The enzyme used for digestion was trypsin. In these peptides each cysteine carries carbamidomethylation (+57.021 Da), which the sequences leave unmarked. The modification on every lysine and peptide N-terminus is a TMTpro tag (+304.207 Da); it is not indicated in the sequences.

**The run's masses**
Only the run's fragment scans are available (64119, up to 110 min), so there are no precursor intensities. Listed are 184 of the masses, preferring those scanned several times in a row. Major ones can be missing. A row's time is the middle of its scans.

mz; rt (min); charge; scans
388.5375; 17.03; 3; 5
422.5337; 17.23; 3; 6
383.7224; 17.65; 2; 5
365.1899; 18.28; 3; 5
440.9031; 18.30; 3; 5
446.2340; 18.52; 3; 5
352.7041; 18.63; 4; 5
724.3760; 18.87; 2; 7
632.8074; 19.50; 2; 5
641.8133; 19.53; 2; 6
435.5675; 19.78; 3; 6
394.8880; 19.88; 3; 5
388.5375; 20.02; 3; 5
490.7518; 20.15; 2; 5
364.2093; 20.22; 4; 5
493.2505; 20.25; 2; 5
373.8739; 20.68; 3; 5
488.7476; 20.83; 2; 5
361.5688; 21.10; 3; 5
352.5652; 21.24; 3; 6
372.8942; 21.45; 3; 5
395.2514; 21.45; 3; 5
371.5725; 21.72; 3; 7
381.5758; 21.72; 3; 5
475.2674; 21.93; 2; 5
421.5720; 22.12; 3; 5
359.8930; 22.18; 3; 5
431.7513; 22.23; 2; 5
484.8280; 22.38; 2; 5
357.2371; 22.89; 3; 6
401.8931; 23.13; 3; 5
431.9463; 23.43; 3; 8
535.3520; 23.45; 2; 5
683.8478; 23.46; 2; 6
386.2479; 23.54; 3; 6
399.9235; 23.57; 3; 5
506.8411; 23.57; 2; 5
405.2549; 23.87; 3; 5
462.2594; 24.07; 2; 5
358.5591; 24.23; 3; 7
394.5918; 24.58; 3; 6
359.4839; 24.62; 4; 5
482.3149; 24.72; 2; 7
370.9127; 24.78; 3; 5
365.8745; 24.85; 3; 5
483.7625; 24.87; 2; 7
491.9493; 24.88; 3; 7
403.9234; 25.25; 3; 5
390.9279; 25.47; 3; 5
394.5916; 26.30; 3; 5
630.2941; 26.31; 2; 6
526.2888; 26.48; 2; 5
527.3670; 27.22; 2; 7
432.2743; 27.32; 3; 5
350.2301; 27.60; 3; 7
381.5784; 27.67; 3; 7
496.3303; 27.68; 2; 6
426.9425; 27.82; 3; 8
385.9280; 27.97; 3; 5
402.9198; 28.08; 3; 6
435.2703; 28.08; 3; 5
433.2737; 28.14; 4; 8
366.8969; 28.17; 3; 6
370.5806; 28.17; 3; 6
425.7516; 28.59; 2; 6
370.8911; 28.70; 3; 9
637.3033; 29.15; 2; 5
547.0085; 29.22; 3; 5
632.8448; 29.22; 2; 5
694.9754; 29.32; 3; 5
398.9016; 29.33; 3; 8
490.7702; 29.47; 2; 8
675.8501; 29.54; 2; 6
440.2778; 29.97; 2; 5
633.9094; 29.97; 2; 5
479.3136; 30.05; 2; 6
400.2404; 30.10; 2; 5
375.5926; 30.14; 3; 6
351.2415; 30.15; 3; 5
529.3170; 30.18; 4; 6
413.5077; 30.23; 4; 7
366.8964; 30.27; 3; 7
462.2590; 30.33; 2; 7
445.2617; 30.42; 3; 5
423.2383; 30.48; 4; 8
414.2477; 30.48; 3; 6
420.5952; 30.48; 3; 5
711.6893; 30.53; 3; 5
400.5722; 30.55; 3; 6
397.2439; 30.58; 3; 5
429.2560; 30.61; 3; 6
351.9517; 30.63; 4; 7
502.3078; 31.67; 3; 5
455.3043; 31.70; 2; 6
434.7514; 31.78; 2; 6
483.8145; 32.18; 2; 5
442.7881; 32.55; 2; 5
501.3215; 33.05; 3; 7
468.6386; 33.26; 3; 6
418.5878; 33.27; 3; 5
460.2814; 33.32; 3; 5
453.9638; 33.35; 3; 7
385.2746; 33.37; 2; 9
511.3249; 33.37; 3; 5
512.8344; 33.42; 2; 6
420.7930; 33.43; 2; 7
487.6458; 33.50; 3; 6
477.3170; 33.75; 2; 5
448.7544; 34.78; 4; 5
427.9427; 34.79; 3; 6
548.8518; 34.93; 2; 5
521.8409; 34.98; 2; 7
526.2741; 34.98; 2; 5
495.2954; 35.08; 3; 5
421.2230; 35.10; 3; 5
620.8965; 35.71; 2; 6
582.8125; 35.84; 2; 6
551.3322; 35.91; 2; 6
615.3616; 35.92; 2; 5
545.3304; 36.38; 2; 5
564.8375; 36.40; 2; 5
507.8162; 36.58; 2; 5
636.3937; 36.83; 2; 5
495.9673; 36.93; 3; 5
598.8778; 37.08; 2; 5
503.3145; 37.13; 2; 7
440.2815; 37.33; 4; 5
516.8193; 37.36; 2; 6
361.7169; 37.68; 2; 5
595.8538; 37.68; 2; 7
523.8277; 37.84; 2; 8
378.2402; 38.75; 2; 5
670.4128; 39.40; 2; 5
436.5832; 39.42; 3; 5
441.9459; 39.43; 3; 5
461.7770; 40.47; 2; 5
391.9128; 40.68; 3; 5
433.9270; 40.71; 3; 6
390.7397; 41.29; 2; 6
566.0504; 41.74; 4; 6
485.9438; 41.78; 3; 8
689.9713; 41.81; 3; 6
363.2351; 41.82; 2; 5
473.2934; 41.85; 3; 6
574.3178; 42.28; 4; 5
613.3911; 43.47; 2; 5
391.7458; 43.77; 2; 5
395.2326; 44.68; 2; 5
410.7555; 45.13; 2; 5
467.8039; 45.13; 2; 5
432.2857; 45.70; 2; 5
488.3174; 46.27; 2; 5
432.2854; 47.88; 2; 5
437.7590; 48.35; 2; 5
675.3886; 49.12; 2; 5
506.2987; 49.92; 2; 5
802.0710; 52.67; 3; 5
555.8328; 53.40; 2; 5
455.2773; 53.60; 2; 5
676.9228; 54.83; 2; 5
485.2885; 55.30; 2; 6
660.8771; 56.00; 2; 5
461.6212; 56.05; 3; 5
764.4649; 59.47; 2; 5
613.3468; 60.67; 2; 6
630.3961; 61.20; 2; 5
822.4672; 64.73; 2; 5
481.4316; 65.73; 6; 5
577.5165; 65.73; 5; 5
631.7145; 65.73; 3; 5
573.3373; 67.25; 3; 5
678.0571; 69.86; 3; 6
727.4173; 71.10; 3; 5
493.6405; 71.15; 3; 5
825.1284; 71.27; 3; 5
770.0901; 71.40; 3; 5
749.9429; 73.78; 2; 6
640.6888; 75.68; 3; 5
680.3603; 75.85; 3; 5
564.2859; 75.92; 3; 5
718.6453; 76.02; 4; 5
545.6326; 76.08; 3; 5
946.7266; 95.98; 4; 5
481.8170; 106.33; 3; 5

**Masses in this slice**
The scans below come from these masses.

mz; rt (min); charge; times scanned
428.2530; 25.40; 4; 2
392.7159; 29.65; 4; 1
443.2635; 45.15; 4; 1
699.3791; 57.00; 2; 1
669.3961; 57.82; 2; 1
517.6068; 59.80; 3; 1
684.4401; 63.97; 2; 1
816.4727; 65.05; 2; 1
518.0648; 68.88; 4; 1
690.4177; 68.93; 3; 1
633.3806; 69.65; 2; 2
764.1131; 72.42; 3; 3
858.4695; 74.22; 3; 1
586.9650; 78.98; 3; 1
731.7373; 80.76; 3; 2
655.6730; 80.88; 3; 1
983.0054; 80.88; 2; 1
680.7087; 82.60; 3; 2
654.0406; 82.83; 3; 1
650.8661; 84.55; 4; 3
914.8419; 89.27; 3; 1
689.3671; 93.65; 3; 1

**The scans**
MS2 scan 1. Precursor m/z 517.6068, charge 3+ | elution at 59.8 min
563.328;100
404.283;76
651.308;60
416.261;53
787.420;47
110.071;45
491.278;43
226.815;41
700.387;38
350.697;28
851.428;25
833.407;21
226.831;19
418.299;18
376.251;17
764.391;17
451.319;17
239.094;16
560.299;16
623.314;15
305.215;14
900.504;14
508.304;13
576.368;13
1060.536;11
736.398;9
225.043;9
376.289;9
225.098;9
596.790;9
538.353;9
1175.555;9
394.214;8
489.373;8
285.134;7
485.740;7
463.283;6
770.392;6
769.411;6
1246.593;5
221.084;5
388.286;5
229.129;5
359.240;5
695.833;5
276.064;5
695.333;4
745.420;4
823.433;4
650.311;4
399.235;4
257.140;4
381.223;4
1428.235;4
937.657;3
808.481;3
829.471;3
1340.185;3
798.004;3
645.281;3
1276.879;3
What each peak is: 110.071 = imm(H) | 225.098 = SH internal | 229.129 = y2-NH3 | 257.140 = HF-CO internal | 276.064 = DC internal | 285.134 = HF internal | 305.215 = tag ion | 350.697 = y6 2+ | 359.240 = y3 | 376.251 = b1 | 394.214 = y7 2+ | 399.235 = y4-NH3 | 416.261 = y4 | 463.283 = a2 | 485.740 = b6-H2O 2+ | 491.278 = b2 | 563.328 = y5 | 596.790 = b8 2+ | 623.314 = a3 | 651.308 = b3 | 700.387 = y6 | 736.398 = a4 | 764.391 = b4 | 769.411 = y7-H2O | 770.392 = y7-NH3 | 787.420 = y7 | 823.433 = a5 | 833.407 = b5-H2O | 851.428 = b5 | 900.504 = y8 | 1060.536 = y9 | 1175.555 = y10
Top candidate: ADCLSHFGLAR
Reliability: firm, 99%

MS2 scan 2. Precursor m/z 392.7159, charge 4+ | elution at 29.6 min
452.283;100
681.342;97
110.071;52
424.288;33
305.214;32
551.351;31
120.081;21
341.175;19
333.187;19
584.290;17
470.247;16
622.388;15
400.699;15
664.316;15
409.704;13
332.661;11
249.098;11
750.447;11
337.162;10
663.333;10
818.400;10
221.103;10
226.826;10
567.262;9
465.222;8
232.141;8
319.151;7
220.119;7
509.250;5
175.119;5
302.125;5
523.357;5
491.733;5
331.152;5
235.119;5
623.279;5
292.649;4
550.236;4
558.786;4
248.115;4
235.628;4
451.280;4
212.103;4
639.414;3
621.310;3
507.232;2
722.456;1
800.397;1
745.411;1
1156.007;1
What each peak is: 110.071 = imm(H) | 120.081 = imm(F) | 175.119 = y1 | 212.103 = PN internal | 232.141 = y2 | 235.119 = HP internal | 235.628 = y4 2+ | 292.649 = y5 2+ | 305.214 = tag ion | 332.661 = y6-NH3 2+ | 333.187 = y3 | 337.162 = AQH internal | 341.175 = y6 2+ | 400.699 = y7-H2O 2+ | 409.704 = y7 2+ | 424.288 = a1 | 452.283 = b1 | 465.222 = y8-NH3 2+ | 470.247 = y4 | 507.232 = PNHTG internal | 509.250 = y9 2+ | 523.357 = a2 | 551.351 = b2 | 558.786 = y10 2+ | 567.262 = y5-NH3 | 584.290 = y5 | 622.388 = b3 | 663.333 = y6-H2O | 664.316 = y6-NH3 | 681.342 = y6 | 722.456 = a4 | 750.447 = b4 | 800.397 = y7-H2O | 818.400 = y7
Top candidate: FVAQHPNHTGR
Reliability: firm, 99%

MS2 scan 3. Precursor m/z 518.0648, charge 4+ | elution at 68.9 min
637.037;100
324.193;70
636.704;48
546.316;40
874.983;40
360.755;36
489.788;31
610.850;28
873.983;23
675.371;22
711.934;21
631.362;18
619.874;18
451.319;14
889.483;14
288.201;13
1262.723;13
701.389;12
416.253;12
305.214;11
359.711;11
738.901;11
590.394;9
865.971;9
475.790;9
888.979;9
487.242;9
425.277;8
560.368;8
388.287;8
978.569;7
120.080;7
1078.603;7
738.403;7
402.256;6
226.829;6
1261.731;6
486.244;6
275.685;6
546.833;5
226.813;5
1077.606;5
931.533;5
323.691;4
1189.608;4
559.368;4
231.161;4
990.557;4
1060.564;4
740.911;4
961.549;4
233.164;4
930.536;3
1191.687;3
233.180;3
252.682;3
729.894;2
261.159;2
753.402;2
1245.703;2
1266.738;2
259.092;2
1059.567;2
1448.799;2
What each peak is: 120.080 = imm(F) | 231.161 = b1 2+ | 305.214 = tag ion | 324.193 = b3 2+ | 359.711 = b4 2+ | 360.755 = y3 2+ | 416.253 = b5 2+ | 425.277 = y4 2+ | 451.319 = y1 | 489.788 = b6 2+ | 590.394 = y2-NH3 | 610.850 = b8 2+ | 619.874 = y7 2+ | 675.371 = b9 2+ | 701.389 = b4-NH3 | 711.934 = y9 2+ | 961.549 = b6-NH3 | 978.569 = b6
Top candidate: RADAIFIEELRK
Reliability: firm, 99%

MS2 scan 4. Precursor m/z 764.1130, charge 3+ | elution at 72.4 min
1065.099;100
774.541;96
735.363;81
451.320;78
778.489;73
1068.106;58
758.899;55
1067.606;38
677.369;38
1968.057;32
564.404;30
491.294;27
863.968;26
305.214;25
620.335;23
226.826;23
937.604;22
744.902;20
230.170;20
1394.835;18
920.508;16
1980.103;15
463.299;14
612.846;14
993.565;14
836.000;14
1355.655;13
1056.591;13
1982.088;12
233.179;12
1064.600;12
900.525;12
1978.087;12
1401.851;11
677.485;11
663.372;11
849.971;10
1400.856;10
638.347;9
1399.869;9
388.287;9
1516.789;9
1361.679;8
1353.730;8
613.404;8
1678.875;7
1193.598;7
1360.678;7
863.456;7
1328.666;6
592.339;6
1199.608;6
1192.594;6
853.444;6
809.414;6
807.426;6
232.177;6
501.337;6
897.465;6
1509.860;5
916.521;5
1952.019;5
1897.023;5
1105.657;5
What each peak is: 305.214 = tag ion | 451.320 = y1 | 463.299 = a1 | 491.294 = b1 | 564.404 = y2 | 592.339 = a2 | 612.846 = b5 2+ | 620.335 = b2 | 677.369 = b6 2+ | 677.485 = y3 | 735.363 = b3 | 758.899 = b7 2+ | 774.541 = y4 | 778.489 = y8 2+ | 807.426 = b8 2+ | 836.000 = y9 2+ | 863.968 = b9 2+ | 900.525 = y10 2+ | 920.508 = b10 2+ | 937.604 = y5 | 1353.730 = b6 | 1516.789 = b7
Top candidate: WEDGKEYPLIK
Reliability: firm, 99%

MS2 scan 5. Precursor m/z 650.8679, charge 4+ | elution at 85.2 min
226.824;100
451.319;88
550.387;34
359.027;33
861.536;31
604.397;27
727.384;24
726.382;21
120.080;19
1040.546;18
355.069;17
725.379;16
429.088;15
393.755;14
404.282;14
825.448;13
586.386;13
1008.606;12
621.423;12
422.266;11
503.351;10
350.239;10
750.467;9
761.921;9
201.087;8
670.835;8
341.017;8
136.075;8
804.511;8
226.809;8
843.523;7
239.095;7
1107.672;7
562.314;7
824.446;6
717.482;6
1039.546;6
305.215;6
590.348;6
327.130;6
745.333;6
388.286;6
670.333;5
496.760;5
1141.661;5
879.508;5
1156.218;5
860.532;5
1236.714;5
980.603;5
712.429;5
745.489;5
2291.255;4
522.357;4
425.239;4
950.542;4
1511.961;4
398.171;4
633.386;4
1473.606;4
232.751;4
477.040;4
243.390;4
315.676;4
What each peak is: 120.080 = imm(F) | 201.087 = AE internal | 305.215 = tag ion | 404.282 = b1 | 451.319 = y1 | 503.351 = b2 | 550.387 = y2 | 586.386 = b3-H2O | 604.397 = b3 | 621.423 = y3 | 717.482 = b4 | 750.467 = y4 | 804.511 = b5 | 843.523 = b6-H2O | 861.536 = b6 | 879.508 = y5 | 950.542 = y6 | 980.603 = a7 | 1008.606 = b7 | 1040.546 = y17-H2O 2+ | 1107.672 = b8 | 1236.714 = b9
Top candidate: VVTLSGFVESQAQAEEAVK
Reliability: firm, 99%

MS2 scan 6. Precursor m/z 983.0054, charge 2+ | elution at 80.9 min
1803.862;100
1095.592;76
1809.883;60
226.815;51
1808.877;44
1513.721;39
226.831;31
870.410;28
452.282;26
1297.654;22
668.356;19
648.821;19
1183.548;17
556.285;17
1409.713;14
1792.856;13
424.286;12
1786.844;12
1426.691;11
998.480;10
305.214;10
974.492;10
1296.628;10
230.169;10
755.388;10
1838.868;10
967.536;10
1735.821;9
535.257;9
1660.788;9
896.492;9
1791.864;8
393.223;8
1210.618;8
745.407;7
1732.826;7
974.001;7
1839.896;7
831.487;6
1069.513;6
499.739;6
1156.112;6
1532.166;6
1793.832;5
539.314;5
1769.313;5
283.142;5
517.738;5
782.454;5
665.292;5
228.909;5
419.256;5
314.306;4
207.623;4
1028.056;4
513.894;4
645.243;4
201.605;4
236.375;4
What each peak is: 305.214 = tag ion | 393.223 = y3 | 424.286 = a1 | 452.282 = b1 | 539.314 = b2 | 556.285 = y4 | 668.356 = b3 | 755.388 = b4 | 782.454 = y6 | 870.410 = b5 | 896.492 = y7 | 967.536 = y8 | 974.001 = parent-H2O 2+ | 974.492 = parent-NH3 2+ | 998.480 = b6 | 1069.513 = b7 | 1095.592 = y9 | 1183.548 = b8 | 1210.618 = y10 | 1296.628 = b9 | 1297.654 = y11 | 1409.713 = b10 | 1426.691 = y12 | 1513.721 = y13
Top candidate: FSESDQANILYFAR
Reliability: fair, 75%
Alternatives: FSESDQANLLYFAR - speculative, 20%
Leucine and isoleucine cannot be told apart here.

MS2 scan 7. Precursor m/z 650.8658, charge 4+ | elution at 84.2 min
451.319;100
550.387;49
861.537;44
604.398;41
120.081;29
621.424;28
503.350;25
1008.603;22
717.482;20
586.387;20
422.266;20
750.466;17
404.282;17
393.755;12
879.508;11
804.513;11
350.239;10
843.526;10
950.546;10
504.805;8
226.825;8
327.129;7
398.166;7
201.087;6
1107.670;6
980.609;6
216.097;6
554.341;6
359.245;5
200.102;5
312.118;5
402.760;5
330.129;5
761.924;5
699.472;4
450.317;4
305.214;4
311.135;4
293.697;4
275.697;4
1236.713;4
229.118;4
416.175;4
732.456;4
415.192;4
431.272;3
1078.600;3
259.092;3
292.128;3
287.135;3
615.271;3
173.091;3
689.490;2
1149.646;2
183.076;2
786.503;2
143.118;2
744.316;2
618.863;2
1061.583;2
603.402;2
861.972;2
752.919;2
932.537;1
The same precursor as scan 5. Shared peaks include that scan's b8, b9, y1, y2, y3, y4, y5 and y6.
What each peak is: 120.081 = imm(F) | 173.091 = AE-CO internal | 183.076 = AE-H2O internal | 200.102 = QA internal | 201.087 = AE internal | 216.097 = SQ internal | 229.118 = VE internal | 259.092 = EE internal | 275.697 = y2 2+ | 287.135 = SQA internal | 292.128 = SGF internal | 305.214 = tag ion | 312.118 = AEE-H2O internal | 330.129 = AEE internal | 404.282 = b1 | 415.192 = SQAQ internal | 416.175 = ESQA internal | 451.319 = y1 | 503.350 = b2 | 550.387 = y2 | 586.387 = b3-H2O | 604.398 = b3 | 621.424 = y3 | 689.490 = a4 | 699.472 = b4-H2O | 717.482 = b4 | 732.456 = y4-H2O | 750.466 = y4 | 786.503 = b5-H2O | 804.513 = b5 | 843.526 = b6-H2O | 861.537 = b6 | 879.508 = y5 | 932.537 = y6-H2O | 950.546 = y6 | 980.609 = a7 | 1008.603 = b7 | 1061.583 = y7-NH3 | 1078.600 = y7 | 1107.670 = b8 | 1149.646 = y8 | 1236.713 = b9
Top candidate: VVTLSGFVESQAQAEEAVK
Reliability: firm, 99%

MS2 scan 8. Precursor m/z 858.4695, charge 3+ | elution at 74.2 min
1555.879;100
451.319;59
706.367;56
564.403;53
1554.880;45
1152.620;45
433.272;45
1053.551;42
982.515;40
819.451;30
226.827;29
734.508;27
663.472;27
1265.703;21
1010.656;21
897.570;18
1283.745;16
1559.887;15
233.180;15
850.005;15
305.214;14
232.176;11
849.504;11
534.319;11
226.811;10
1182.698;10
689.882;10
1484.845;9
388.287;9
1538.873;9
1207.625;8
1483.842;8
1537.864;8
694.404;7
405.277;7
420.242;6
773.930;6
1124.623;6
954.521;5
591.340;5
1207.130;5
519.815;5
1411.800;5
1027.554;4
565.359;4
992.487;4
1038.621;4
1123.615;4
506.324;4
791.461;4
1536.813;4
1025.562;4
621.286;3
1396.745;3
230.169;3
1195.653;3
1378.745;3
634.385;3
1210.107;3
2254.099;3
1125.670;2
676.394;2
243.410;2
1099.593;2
What each peak is: 305.214 = tag ion | 420.242 = b1 | 451.319 = y1 | 519.815 = b3 2+ | 565.359 = y2 | 676.394 = y3-H2O | 689.882 = b6 2+ | 694.404 = y3 | 773.930 = b8 2+ | 1027.554 = y5 | 1038.621 = b3 | 1195.653 = y7 | 1378.745 = b6
Top candidate: DWKPENPAFWENK
Reliability: firm, 99%
Likely co-fragmented peptide: QTGDLYAVLK/2 at m/z 858.51, with 534.319 = b2 | 564.403 = y2 | 591.340 = b3 | 663.472 = y3 | 706.367 = b4 | 734.508 = y4 | 819.451 = b5 | 897.570 = y5 | 982.515 = b6 | 1010.656 = y6 | 1053.551 = b7 | 1152.620 = b8 | 1182.698 = y8 | 1265.703 = b9 | 1283.745 = y9

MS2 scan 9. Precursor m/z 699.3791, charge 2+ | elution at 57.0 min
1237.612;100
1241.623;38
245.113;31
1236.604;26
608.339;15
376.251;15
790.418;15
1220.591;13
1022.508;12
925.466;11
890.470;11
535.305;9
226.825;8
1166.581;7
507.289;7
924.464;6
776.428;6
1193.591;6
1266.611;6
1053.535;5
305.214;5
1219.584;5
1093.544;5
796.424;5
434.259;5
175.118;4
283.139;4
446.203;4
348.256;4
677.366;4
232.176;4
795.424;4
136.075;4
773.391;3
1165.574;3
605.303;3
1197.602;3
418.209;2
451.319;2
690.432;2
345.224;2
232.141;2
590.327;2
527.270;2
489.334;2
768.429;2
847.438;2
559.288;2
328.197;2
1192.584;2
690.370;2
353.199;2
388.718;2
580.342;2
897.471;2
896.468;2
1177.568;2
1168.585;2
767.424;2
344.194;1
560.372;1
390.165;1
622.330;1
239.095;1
What each peak is: 136.075 = imm(Y) | 175.118 = y1 | 232.141 = y2 | 283.139 = PAN internal | 305.214 = tag ion | 328.197 = y3-NH3 | 345.224 = y3 | 348.256 = a1 | 376.251 = b1 | 446.203 = PANY internal | 507.289 = b2 | 559.288 = PANYI internal | 580.342 = a3 | 590.327 = b3-H2O | 605.303 = y5-NH3 | 608.339 = b3 | 622.330 = y5 | 690.370 = parent-H2O 2+ | 773.391 = y7-NH3 | 776.428 = b5 | 790.418 = y7 | 890.470 = b6 | 1022.508 = y9 | 1053.535 = b7
Top candidate: AMTPANYIGR
Reliability: firm, 99%

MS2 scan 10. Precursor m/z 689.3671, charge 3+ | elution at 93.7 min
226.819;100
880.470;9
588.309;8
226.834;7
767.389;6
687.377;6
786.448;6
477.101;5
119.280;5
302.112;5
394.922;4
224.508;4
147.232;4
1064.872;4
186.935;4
What each peak is: 588.309 = y6 | 687.377 = y7 | 767.389 = b4 | 786.448 = y8 | 880.470 = b5
Top candidate: EFADIWDVVVGADVAR
Reliability: good, 90%

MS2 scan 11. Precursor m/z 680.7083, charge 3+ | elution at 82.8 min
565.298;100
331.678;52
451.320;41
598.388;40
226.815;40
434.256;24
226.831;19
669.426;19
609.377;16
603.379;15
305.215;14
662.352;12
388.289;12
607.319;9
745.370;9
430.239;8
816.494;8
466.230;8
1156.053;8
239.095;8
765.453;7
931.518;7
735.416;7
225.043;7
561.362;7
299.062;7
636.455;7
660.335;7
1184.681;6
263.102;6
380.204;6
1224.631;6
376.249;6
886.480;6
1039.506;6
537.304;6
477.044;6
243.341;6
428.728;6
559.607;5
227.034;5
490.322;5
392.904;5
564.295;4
What each peak is: 263.102 = DF internal | 305.215 = tag ion | 434.256 = b1 | 451.320 = y1 | 466.230 = PPGVD internal | 537.304 = a2 | 565.298 = b2 | 598.388 = y2 | 662.352 = b3 | 669.426 = y3 | 816.494 = y4 | 931.518 = y5 | 1224.631 = b9
Top candidate: EMPPPPGVDFAFK
Reliability: firm, 99%

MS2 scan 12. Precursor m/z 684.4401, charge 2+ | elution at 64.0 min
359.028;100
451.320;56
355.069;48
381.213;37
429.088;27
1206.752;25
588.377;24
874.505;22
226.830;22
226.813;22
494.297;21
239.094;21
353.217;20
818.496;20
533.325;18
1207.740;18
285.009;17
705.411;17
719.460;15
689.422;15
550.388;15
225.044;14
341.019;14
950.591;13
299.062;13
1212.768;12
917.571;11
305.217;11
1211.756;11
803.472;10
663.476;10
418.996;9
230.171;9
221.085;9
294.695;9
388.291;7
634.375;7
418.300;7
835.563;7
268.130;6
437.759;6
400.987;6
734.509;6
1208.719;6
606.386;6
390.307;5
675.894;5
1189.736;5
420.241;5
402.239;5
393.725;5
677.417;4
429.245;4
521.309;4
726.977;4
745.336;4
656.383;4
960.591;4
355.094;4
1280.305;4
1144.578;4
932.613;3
What each peak is: 305.217 = tag ion | 390.307 = a1 | 418.300 = b1 | 451.320 = y1 | 533.325 = b2 | 550.388 = y2 | 606.386 = a3 | 634.375 = b3 | 663.476 = y3 | 677.417 = a4 | 705.411 = b4 | 734.509 = y4 | 818.496 = b5 | 835.563 = y5 | 917.571 = b6 | 950.591 = y6
Top candidate: IN[Deamidated]TAIVK
Reliability: firm, 99%

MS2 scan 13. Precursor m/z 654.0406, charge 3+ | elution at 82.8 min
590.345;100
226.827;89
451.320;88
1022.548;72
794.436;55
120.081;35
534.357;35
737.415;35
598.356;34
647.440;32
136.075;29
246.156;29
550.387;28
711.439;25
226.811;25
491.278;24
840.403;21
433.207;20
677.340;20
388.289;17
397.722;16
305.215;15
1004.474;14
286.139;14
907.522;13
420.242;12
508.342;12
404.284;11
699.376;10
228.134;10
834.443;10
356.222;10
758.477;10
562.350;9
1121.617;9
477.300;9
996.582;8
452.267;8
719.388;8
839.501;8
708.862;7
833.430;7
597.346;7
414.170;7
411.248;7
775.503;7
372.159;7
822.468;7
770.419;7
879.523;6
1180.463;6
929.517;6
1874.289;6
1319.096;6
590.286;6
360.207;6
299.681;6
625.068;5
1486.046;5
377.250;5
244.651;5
What each peak is: 120.081 = imm(F) | 228.134 = VQ internal | 286.139 = GLD internal | 299.681 = y2 2+ | 305.215 = tag ion | 356.222 = y3 2+ | 420.242 = b1 | 433.207 = FGLD internal | 451.320 = y1 | 491.278 = b2 | 534.357 = y2-CH4SO | 562.350 = a3 | 590.345 = b3 | 598.356 = y2 | 647.440 = y3-CH4SO | 711.439 = y3 | 737.415 = b4 | 775.503 = y4-CH4SO | 794.436 = b5 | 822.468 = y4-NH3 | 839.501 = y4 | 879.523 = a6 | 907.522 = b6 | 1022.548 = b7 | 1121.617 = b8
Top candidate: DAVFGLDVQLM[Oxidation]K
Reliability: firm, 99%

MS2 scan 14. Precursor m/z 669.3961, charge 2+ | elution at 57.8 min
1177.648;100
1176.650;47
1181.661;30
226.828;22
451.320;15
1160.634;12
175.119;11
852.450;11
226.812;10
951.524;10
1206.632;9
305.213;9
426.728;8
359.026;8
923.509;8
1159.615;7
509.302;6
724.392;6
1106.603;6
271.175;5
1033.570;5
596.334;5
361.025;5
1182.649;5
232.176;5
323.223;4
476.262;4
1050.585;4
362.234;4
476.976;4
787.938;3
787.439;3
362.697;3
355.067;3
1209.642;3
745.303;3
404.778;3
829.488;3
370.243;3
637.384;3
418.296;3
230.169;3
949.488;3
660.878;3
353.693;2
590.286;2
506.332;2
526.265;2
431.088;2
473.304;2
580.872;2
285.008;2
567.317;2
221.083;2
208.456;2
What each peak is: 175.119 = y1 | 271.175 = y2-NH3 | 305.213 = tag ion | 362.234 = b1 | 370.243 = y3-NH3 | 509.302 = b2 | 596.334 = b3 | 660.878 = parent-NH3 2+ | 724.392 = b4 | 829.488 = y7 | 852.450 = b5 | 951.524 = b6 | 1050.585 = b7
Top candidate: GFSQQVVLR
Reliability: firm, 99%

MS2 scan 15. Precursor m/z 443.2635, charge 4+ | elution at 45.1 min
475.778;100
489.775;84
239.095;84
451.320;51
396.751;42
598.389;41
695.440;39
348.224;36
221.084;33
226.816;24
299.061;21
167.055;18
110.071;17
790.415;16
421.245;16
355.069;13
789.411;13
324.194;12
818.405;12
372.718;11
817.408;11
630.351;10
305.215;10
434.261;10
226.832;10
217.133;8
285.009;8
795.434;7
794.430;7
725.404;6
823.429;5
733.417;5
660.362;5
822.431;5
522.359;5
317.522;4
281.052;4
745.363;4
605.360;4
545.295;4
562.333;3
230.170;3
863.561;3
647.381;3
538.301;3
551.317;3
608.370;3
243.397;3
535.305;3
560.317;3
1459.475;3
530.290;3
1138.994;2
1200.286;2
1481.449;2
What each peak is: 110.071 = imm(H) | 305.215 = tag ion | 324.194 = b3 2+ | 348.224 = y3 2+ | 372.718 = b4 2+ | 396.751 = y4 2+ | 421.245 = b5 2+ | 434.261 = b1 | 451.320 = y1 | 489.775 = b6 2+ | 538.301 = b7 2+ | 562.333 = y7 2+ | 598.389 = y2 | 630.351 = b3-NH3 | 647.381 = b3 | 660.362 = b9 2+ | 695.440 = y3
Top candidate: EGRPPHPPFK
Reliability: firm, 99%

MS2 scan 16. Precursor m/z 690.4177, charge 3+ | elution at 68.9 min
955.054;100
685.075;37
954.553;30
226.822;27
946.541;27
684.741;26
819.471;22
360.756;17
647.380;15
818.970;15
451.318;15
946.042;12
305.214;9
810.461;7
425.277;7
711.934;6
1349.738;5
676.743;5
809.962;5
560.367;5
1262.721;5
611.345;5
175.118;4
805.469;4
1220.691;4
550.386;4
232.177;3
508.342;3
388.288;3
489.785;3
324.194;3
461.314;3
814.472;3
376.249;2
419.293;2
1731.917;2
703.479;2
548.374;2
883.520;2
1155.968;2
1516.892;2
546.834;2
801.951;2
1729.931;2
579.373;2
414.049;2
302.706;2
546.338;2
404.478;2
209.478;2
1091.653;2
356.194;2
Same neutral mass as scan 3, in a different charge state and at about the same time. Shared peaks include that scan's b3 2+, b6 2+, y1, y3 2+, y4 2+ and y9 2+.
What each peak is: 305.214 = tag ion | 324.194 = b3 2+ | 360.756 = y3 2+ | 425.277 = y4 2+ | 451.318 = y1 | 461.314 = b1 | 489.785 = b6 2+ | 546.338 = b7 2+ | 647.380 = b3 | 684.741 = parent-NH3 3+ | 685.075 = parent-NH3 3+ iso1 | 703.479 = y3-NH3 | 711.934 = y9 2+ | 809.962 = b11 2+ | 810.461 = b11 2+ iso1 | 814.472 = b5-NH3 | 1091.653 = b7 | 1220.691 = b8 | 1349.738 = b9
Top candidate: RADAIFIEELRK
Reliability: firm, 99%

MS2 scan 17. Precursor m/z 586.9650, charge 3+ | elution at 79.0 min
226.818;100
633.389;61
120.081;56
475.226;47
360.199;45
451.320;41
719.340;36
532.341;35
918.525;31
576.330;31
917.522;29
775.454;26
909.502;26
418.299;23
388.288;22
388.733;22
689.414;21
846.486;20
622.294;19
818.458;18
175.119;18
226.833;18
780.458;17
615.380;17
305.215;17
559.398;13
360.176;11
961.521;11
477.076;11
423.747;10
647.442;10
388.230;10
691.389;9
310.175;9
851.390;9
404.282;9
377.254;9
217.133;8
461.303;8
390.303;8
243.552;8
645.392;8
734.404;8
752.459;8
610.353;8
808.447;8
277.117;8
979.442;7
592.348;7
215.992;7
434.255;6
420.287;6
What each peak is: 120.081 = imm(F) | 175.119 = y1 | 277.117 = FE internal | 305.215 = tag ion | 360.176 = y6 2+ | 360.199 = y3 | 390.303 = a1 | 418.299 = b1 | 475.226 = y4 | 532.341 = b2 | 615.380 = b3-H2O | 622.294 = y5 | 633.389 = b3 | 719.340 = y6 | 752.459 = a4 | 780.458 = b4 | 909.502 = b5
Top candidate: INTFEMPFN[Deamidated]GQR
Reliability: firm, 99%

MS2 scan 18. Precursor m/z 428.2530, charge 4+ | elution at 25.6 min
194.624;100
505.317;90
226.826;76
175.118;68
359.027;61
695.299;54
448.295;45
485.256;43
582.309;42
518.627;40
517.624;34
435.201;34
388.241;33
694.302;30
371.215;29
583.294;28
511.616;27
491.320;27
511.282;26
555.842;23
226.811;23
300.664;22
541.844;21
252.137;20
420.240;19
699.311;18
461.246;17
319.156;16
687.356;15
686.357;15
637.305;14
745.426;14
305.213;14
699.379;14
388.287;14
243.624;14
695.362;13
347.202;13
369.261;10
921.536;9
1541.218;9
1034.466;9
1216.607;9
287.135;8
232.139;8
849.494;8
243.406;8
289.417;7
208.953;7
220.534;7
What each peak is: 175.118 = y1 | 194.624 = y3 2+ | 243.624 = y4-NH3 2+ | 252.137 = y4 2+ | 300.664 = y5 2+ | 305.213 = tag ion | 369.261 = b1 2+ | 371.215 = y3-NH3 | 388.241 = y3 | 448.295 = b3 2+ | 485.256 = y4-H2O | 505.317 = b4 2+ | 555.842 = b5 2+ | 582.309 = y5-H2O | 583.294 = y5-NH3
Top candidate: KTGNTPDGRR
Reliability: firm, 99%

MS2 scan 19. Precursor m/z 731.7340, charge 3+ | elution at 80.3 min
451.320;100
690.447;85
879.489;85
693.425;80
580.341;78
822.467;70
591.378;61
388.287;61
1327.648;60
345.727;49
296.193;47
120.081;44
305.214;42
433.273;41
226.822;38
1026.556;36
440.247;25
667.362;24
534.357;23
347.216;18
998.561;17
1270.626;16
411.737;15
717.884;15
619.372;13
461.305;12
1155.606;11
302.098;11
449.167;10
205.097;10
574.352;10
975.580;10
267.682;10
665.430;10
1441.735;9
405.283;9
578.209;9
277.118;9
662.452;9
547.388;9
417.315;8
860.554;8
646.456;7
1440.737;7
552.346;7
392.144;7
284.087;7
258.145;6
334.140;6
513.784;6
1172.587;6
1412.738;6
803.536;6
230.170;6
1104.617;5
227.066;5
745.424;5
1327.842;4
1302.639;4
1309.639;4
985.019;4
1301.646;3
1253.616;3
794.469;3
What each peak is: 120.081 = imm(F) | 205.097 = GF internal | 277.118 = FE internal | 305.214 = tag ion | 334.140 = EGF internal | 405.283 = a1 | 433.273 = b1 | 451.320 = y1 | 552.346 = a2 | 580.341 = b2 | 665.430 = a3 | 693.425 = b3 | 794.469 = a4 | 822.467 = b4 | 879.489 = b5 | 998.561 = a6 | 1026.556 = b6 | 1155.606 = b7
Top candidate: QFIEGFEEGIVGMK at M+1
Reliability: firm, 99%

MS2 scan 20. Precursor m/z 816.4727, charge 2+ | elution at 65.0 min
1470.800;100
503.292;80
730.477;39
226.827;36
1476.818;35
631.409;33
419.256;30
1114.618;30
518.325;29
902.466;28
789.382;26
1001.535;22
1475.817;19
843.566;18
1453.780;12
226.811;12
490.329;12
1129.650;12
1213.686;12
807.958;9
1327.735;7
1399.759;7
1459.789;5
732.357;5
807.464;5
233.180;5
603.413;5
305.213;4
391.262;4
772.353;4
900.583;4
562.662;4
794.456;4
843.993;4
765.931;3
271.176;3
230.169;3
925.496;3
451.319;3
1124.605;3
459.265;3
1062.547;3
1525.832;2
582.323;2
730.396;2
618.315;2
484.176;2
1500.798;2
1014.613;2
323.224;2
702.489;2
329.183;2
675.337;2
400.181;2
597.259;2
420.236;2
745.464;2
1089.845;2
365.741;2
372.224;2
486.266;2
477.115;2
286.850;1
What each peak is: 271.176 = y2-NH3 | 305.213 = tag ion | 329.183 = GGTI internal | 372.224 = y3-NH3 | 391.262 = a1 | 419.256 = b1 | 486.266 = y5-NH3 | 490.329 = a2 | 503.292 = y5 | 518.325 = b2 | 603.413 = a3 | 618.315 = y6 | 631.409 = b3 | 675.337 = y7 | 730.477 = b4 | 732.357 = y8 | 772.353 = y9-NH3 | 789.382 = y9 | 807.464 = parent-H2O 2+ | 807.958 = parent-NH3 2+ | 843.566 = b5 | 900.583 = b6 | 902.466 = y10 | 1001.535 = y11 | 1014.613 = b8 | 1114.618 = y12 | 1129.650 = b9 | 1213.686 = y13
Top candidate: NVLVIGGGDGGTIR
Reliability: firm, 99%

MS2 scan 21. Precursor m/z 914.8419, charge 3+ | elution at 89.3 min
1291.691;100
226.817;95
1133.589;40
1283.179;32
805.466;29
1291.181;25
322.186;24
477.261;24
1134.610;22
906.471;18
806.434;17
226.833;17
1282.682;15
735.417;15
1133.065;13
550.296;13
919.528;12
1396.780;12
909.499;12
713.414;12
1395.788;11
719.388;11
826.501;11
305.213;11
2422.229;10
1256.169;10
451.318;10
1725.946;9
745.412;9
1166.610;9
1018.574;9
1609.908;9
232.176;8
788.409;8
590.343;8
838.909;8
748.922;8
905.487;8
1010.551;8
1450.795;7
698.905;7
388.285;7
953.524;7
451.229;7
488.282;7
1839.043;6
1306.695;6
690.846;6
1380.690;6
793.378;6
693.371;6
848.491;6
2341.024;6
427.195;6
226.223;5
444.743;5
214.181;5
What each peak is: 305.213 = tag ion | 322.186 = y2 | 451.229 = y3 | 477.261 = b2 | 550.296 = y4 | 590.343 = b3 | 719.388 = b4 | 748.922 = y10 2+ | 788.409 = b5-H2O | 793.378 = y6 | 805.466 = y11 2+ | 806.434 = b5 | 905.487 = b6 | 906.471 = y7 | 919.528 = y13 2+ | 1018.574 = b7 | 1133.589 = b8 | 1395.788 = y9 | 1396.780 = y9 iso1 | 1609.908 = y11
Top candidate: GDLESVLDLTGKLNEVEFR
Reliability: firm, 99%
Likely co-fragmented peptide: ATTDLFTNTENYAGIIFDK/3 at m/z 914.82, with 451.318 = y1 | 693.371 = b4 | 713.414 = y3 | 826.501 = y4 | 953.524 = b6

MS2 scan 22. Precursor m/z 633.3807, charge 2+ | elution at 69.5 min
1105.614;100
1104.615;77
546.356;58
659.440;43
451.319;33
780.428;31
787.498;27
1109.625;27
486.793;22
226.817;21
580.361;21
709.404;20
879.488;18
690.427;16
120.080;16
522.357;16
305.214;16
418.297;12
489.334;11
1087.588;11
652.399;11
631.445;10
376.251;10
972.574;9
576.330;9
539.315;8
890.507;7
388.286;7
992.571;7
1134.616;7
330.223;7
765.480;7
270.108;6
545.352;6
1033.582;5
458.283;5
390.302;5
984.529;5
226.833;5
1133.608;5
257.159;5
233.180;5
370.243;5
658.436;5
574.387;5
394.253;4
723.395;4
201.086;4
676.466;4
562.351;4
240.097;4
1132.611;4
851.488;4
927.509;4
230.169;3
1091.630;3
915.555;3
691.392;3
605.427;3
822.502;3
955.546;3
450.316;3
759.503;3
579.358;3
What each peak is: 120.080 = imm(F) | 257.159 = y2-NH3 | 305.214 = tag ion | 370.243 = y3-NH3 | 376.251 = b1 | 576.330 = b3 | 690.427 = y6 | 723.395 = b4 | 780.428 = b5 | 851.488 = a6 | 879.488 = b6 | 890.507 = y8 | 992.571 = b7 | 1091.630 = b8
Top candidate: AAEFGVLVR
Reliability: firm, 99%
Likely co-fragmented peptide: IAGLQQGFAEEK/3 at m/z 633.70, with 451.319 = y1 | 489.334 = b2 | 546.356 = b3 | 580.361 = y2 | 659.440 = b4 | 709.404 = y3 | 787.498 = b5 | 915.555 = b6 | 927.509 = y5 | 972.574 = b7 | 984.529 = y6

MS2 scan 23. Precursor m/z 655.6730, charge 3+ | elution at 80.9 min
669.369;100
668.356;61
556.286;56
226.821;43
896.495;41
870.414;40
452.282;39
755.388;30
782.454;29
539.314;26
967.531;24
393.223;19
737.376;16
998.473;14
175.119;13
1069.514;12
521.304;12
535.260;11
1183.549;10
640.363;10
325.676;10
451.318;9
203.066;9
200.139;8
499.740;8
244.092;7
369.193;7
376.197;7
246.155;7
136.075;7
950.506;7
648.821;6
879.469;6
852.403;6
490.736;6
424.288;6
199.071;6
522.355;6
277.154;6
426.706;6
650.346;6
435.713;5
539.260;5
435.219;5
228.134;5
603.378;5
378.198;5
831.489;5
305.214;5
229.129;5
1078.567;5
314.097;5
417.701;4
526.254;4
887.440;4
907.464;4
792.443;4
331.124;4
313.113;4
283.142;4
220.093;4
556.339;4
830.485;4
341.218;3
What each peak is: 136.075 = imm(Y) | 175.119 = y1 | 200.139 = NI-CO internal | 203.066 = SD internal | 228.134 = NI internal | 229.129 = y2-NH3 | 244.092 = DQ internal | 246.155 = y2 | 277.154 = LY internal | 305.214 = tag ion | 313.113 = SDQ-H2O internal | 331.124 = SDQ internal | 341.218 = NIL internal | 376.197 = y3-NH3 | 393.223 = y3 | 424.288 = a1 | 452.282 = b1 | 521.304 = b2-H2O | 539.260 = y4-NH3 | 539.314 = b2 | 556.286 = y4 | 640.363 = a3 | 650.346 = b3-H2O | 668.356 = b3 | 669.369 = y5 | 737.376 = b4-H2O | 755.388 = b4 | 782.454 = y6 | 852.403 = b5-H2O | 870.414 = b5 | 879.469 = y7-NH3 | 896.495 = y7 | 950.506 = y8-NH3 | 967.531 = y8 | 998.473 = b6 | 1069.514 = b7 | 1078.567 = y9-NH3 | 1183.549 = b8
Top candidate: FSESDQANILYFAR
Reliability: fair, 75%
Alternatives: FSESDQANLLYFAR - speculative, 20%
Leucine and isoleucine cannot be told apart here.

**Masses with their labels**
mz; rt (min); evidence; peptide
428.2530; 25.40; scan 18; KTGNTPDGRR
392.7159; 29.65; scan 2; FVAQHPNHTGR
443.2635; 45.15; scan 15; EGRPPHPPFK
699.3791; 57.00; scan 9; AMTPANYIGR
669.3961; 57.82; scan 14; GFSQQVVLR
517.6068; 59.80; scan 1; ADCLSHFGLAR
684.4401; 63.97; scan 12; IN[Deamidated]TAIVK
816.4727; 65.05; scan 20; NVLVIGGGDGGTIR
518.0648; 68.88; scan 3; RADAIFIEELRK
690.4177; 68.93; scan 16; RADAIFIEELRK
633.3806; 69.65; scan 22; AAEFGVLVR
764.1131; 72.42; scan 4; WEDGKEYPLIK
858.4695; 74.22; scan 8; DWKPENPAFWENK
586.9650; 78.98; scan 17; INTFEMPFN[Deamidated]GQR
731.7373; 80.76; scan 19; QFIEGFEEGIVGMK at M+1
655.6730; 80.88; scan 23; FSESDQANILYFAR (I or L uncertain)
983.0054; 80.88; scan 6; FSESDQANILYFAR (I or L uncertain)
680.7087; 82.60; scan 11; EMPPPPGVDFAFK
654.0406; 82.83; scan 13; DAVFGLDVQLM[Oxidation]K
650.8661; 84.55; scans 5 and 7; VVTLSGFVESQAQAEEAVK
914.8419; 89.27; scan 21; GDLESVLDLTGKLNEVEFR
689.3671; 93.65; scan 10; EFADIWDVVVGADVAR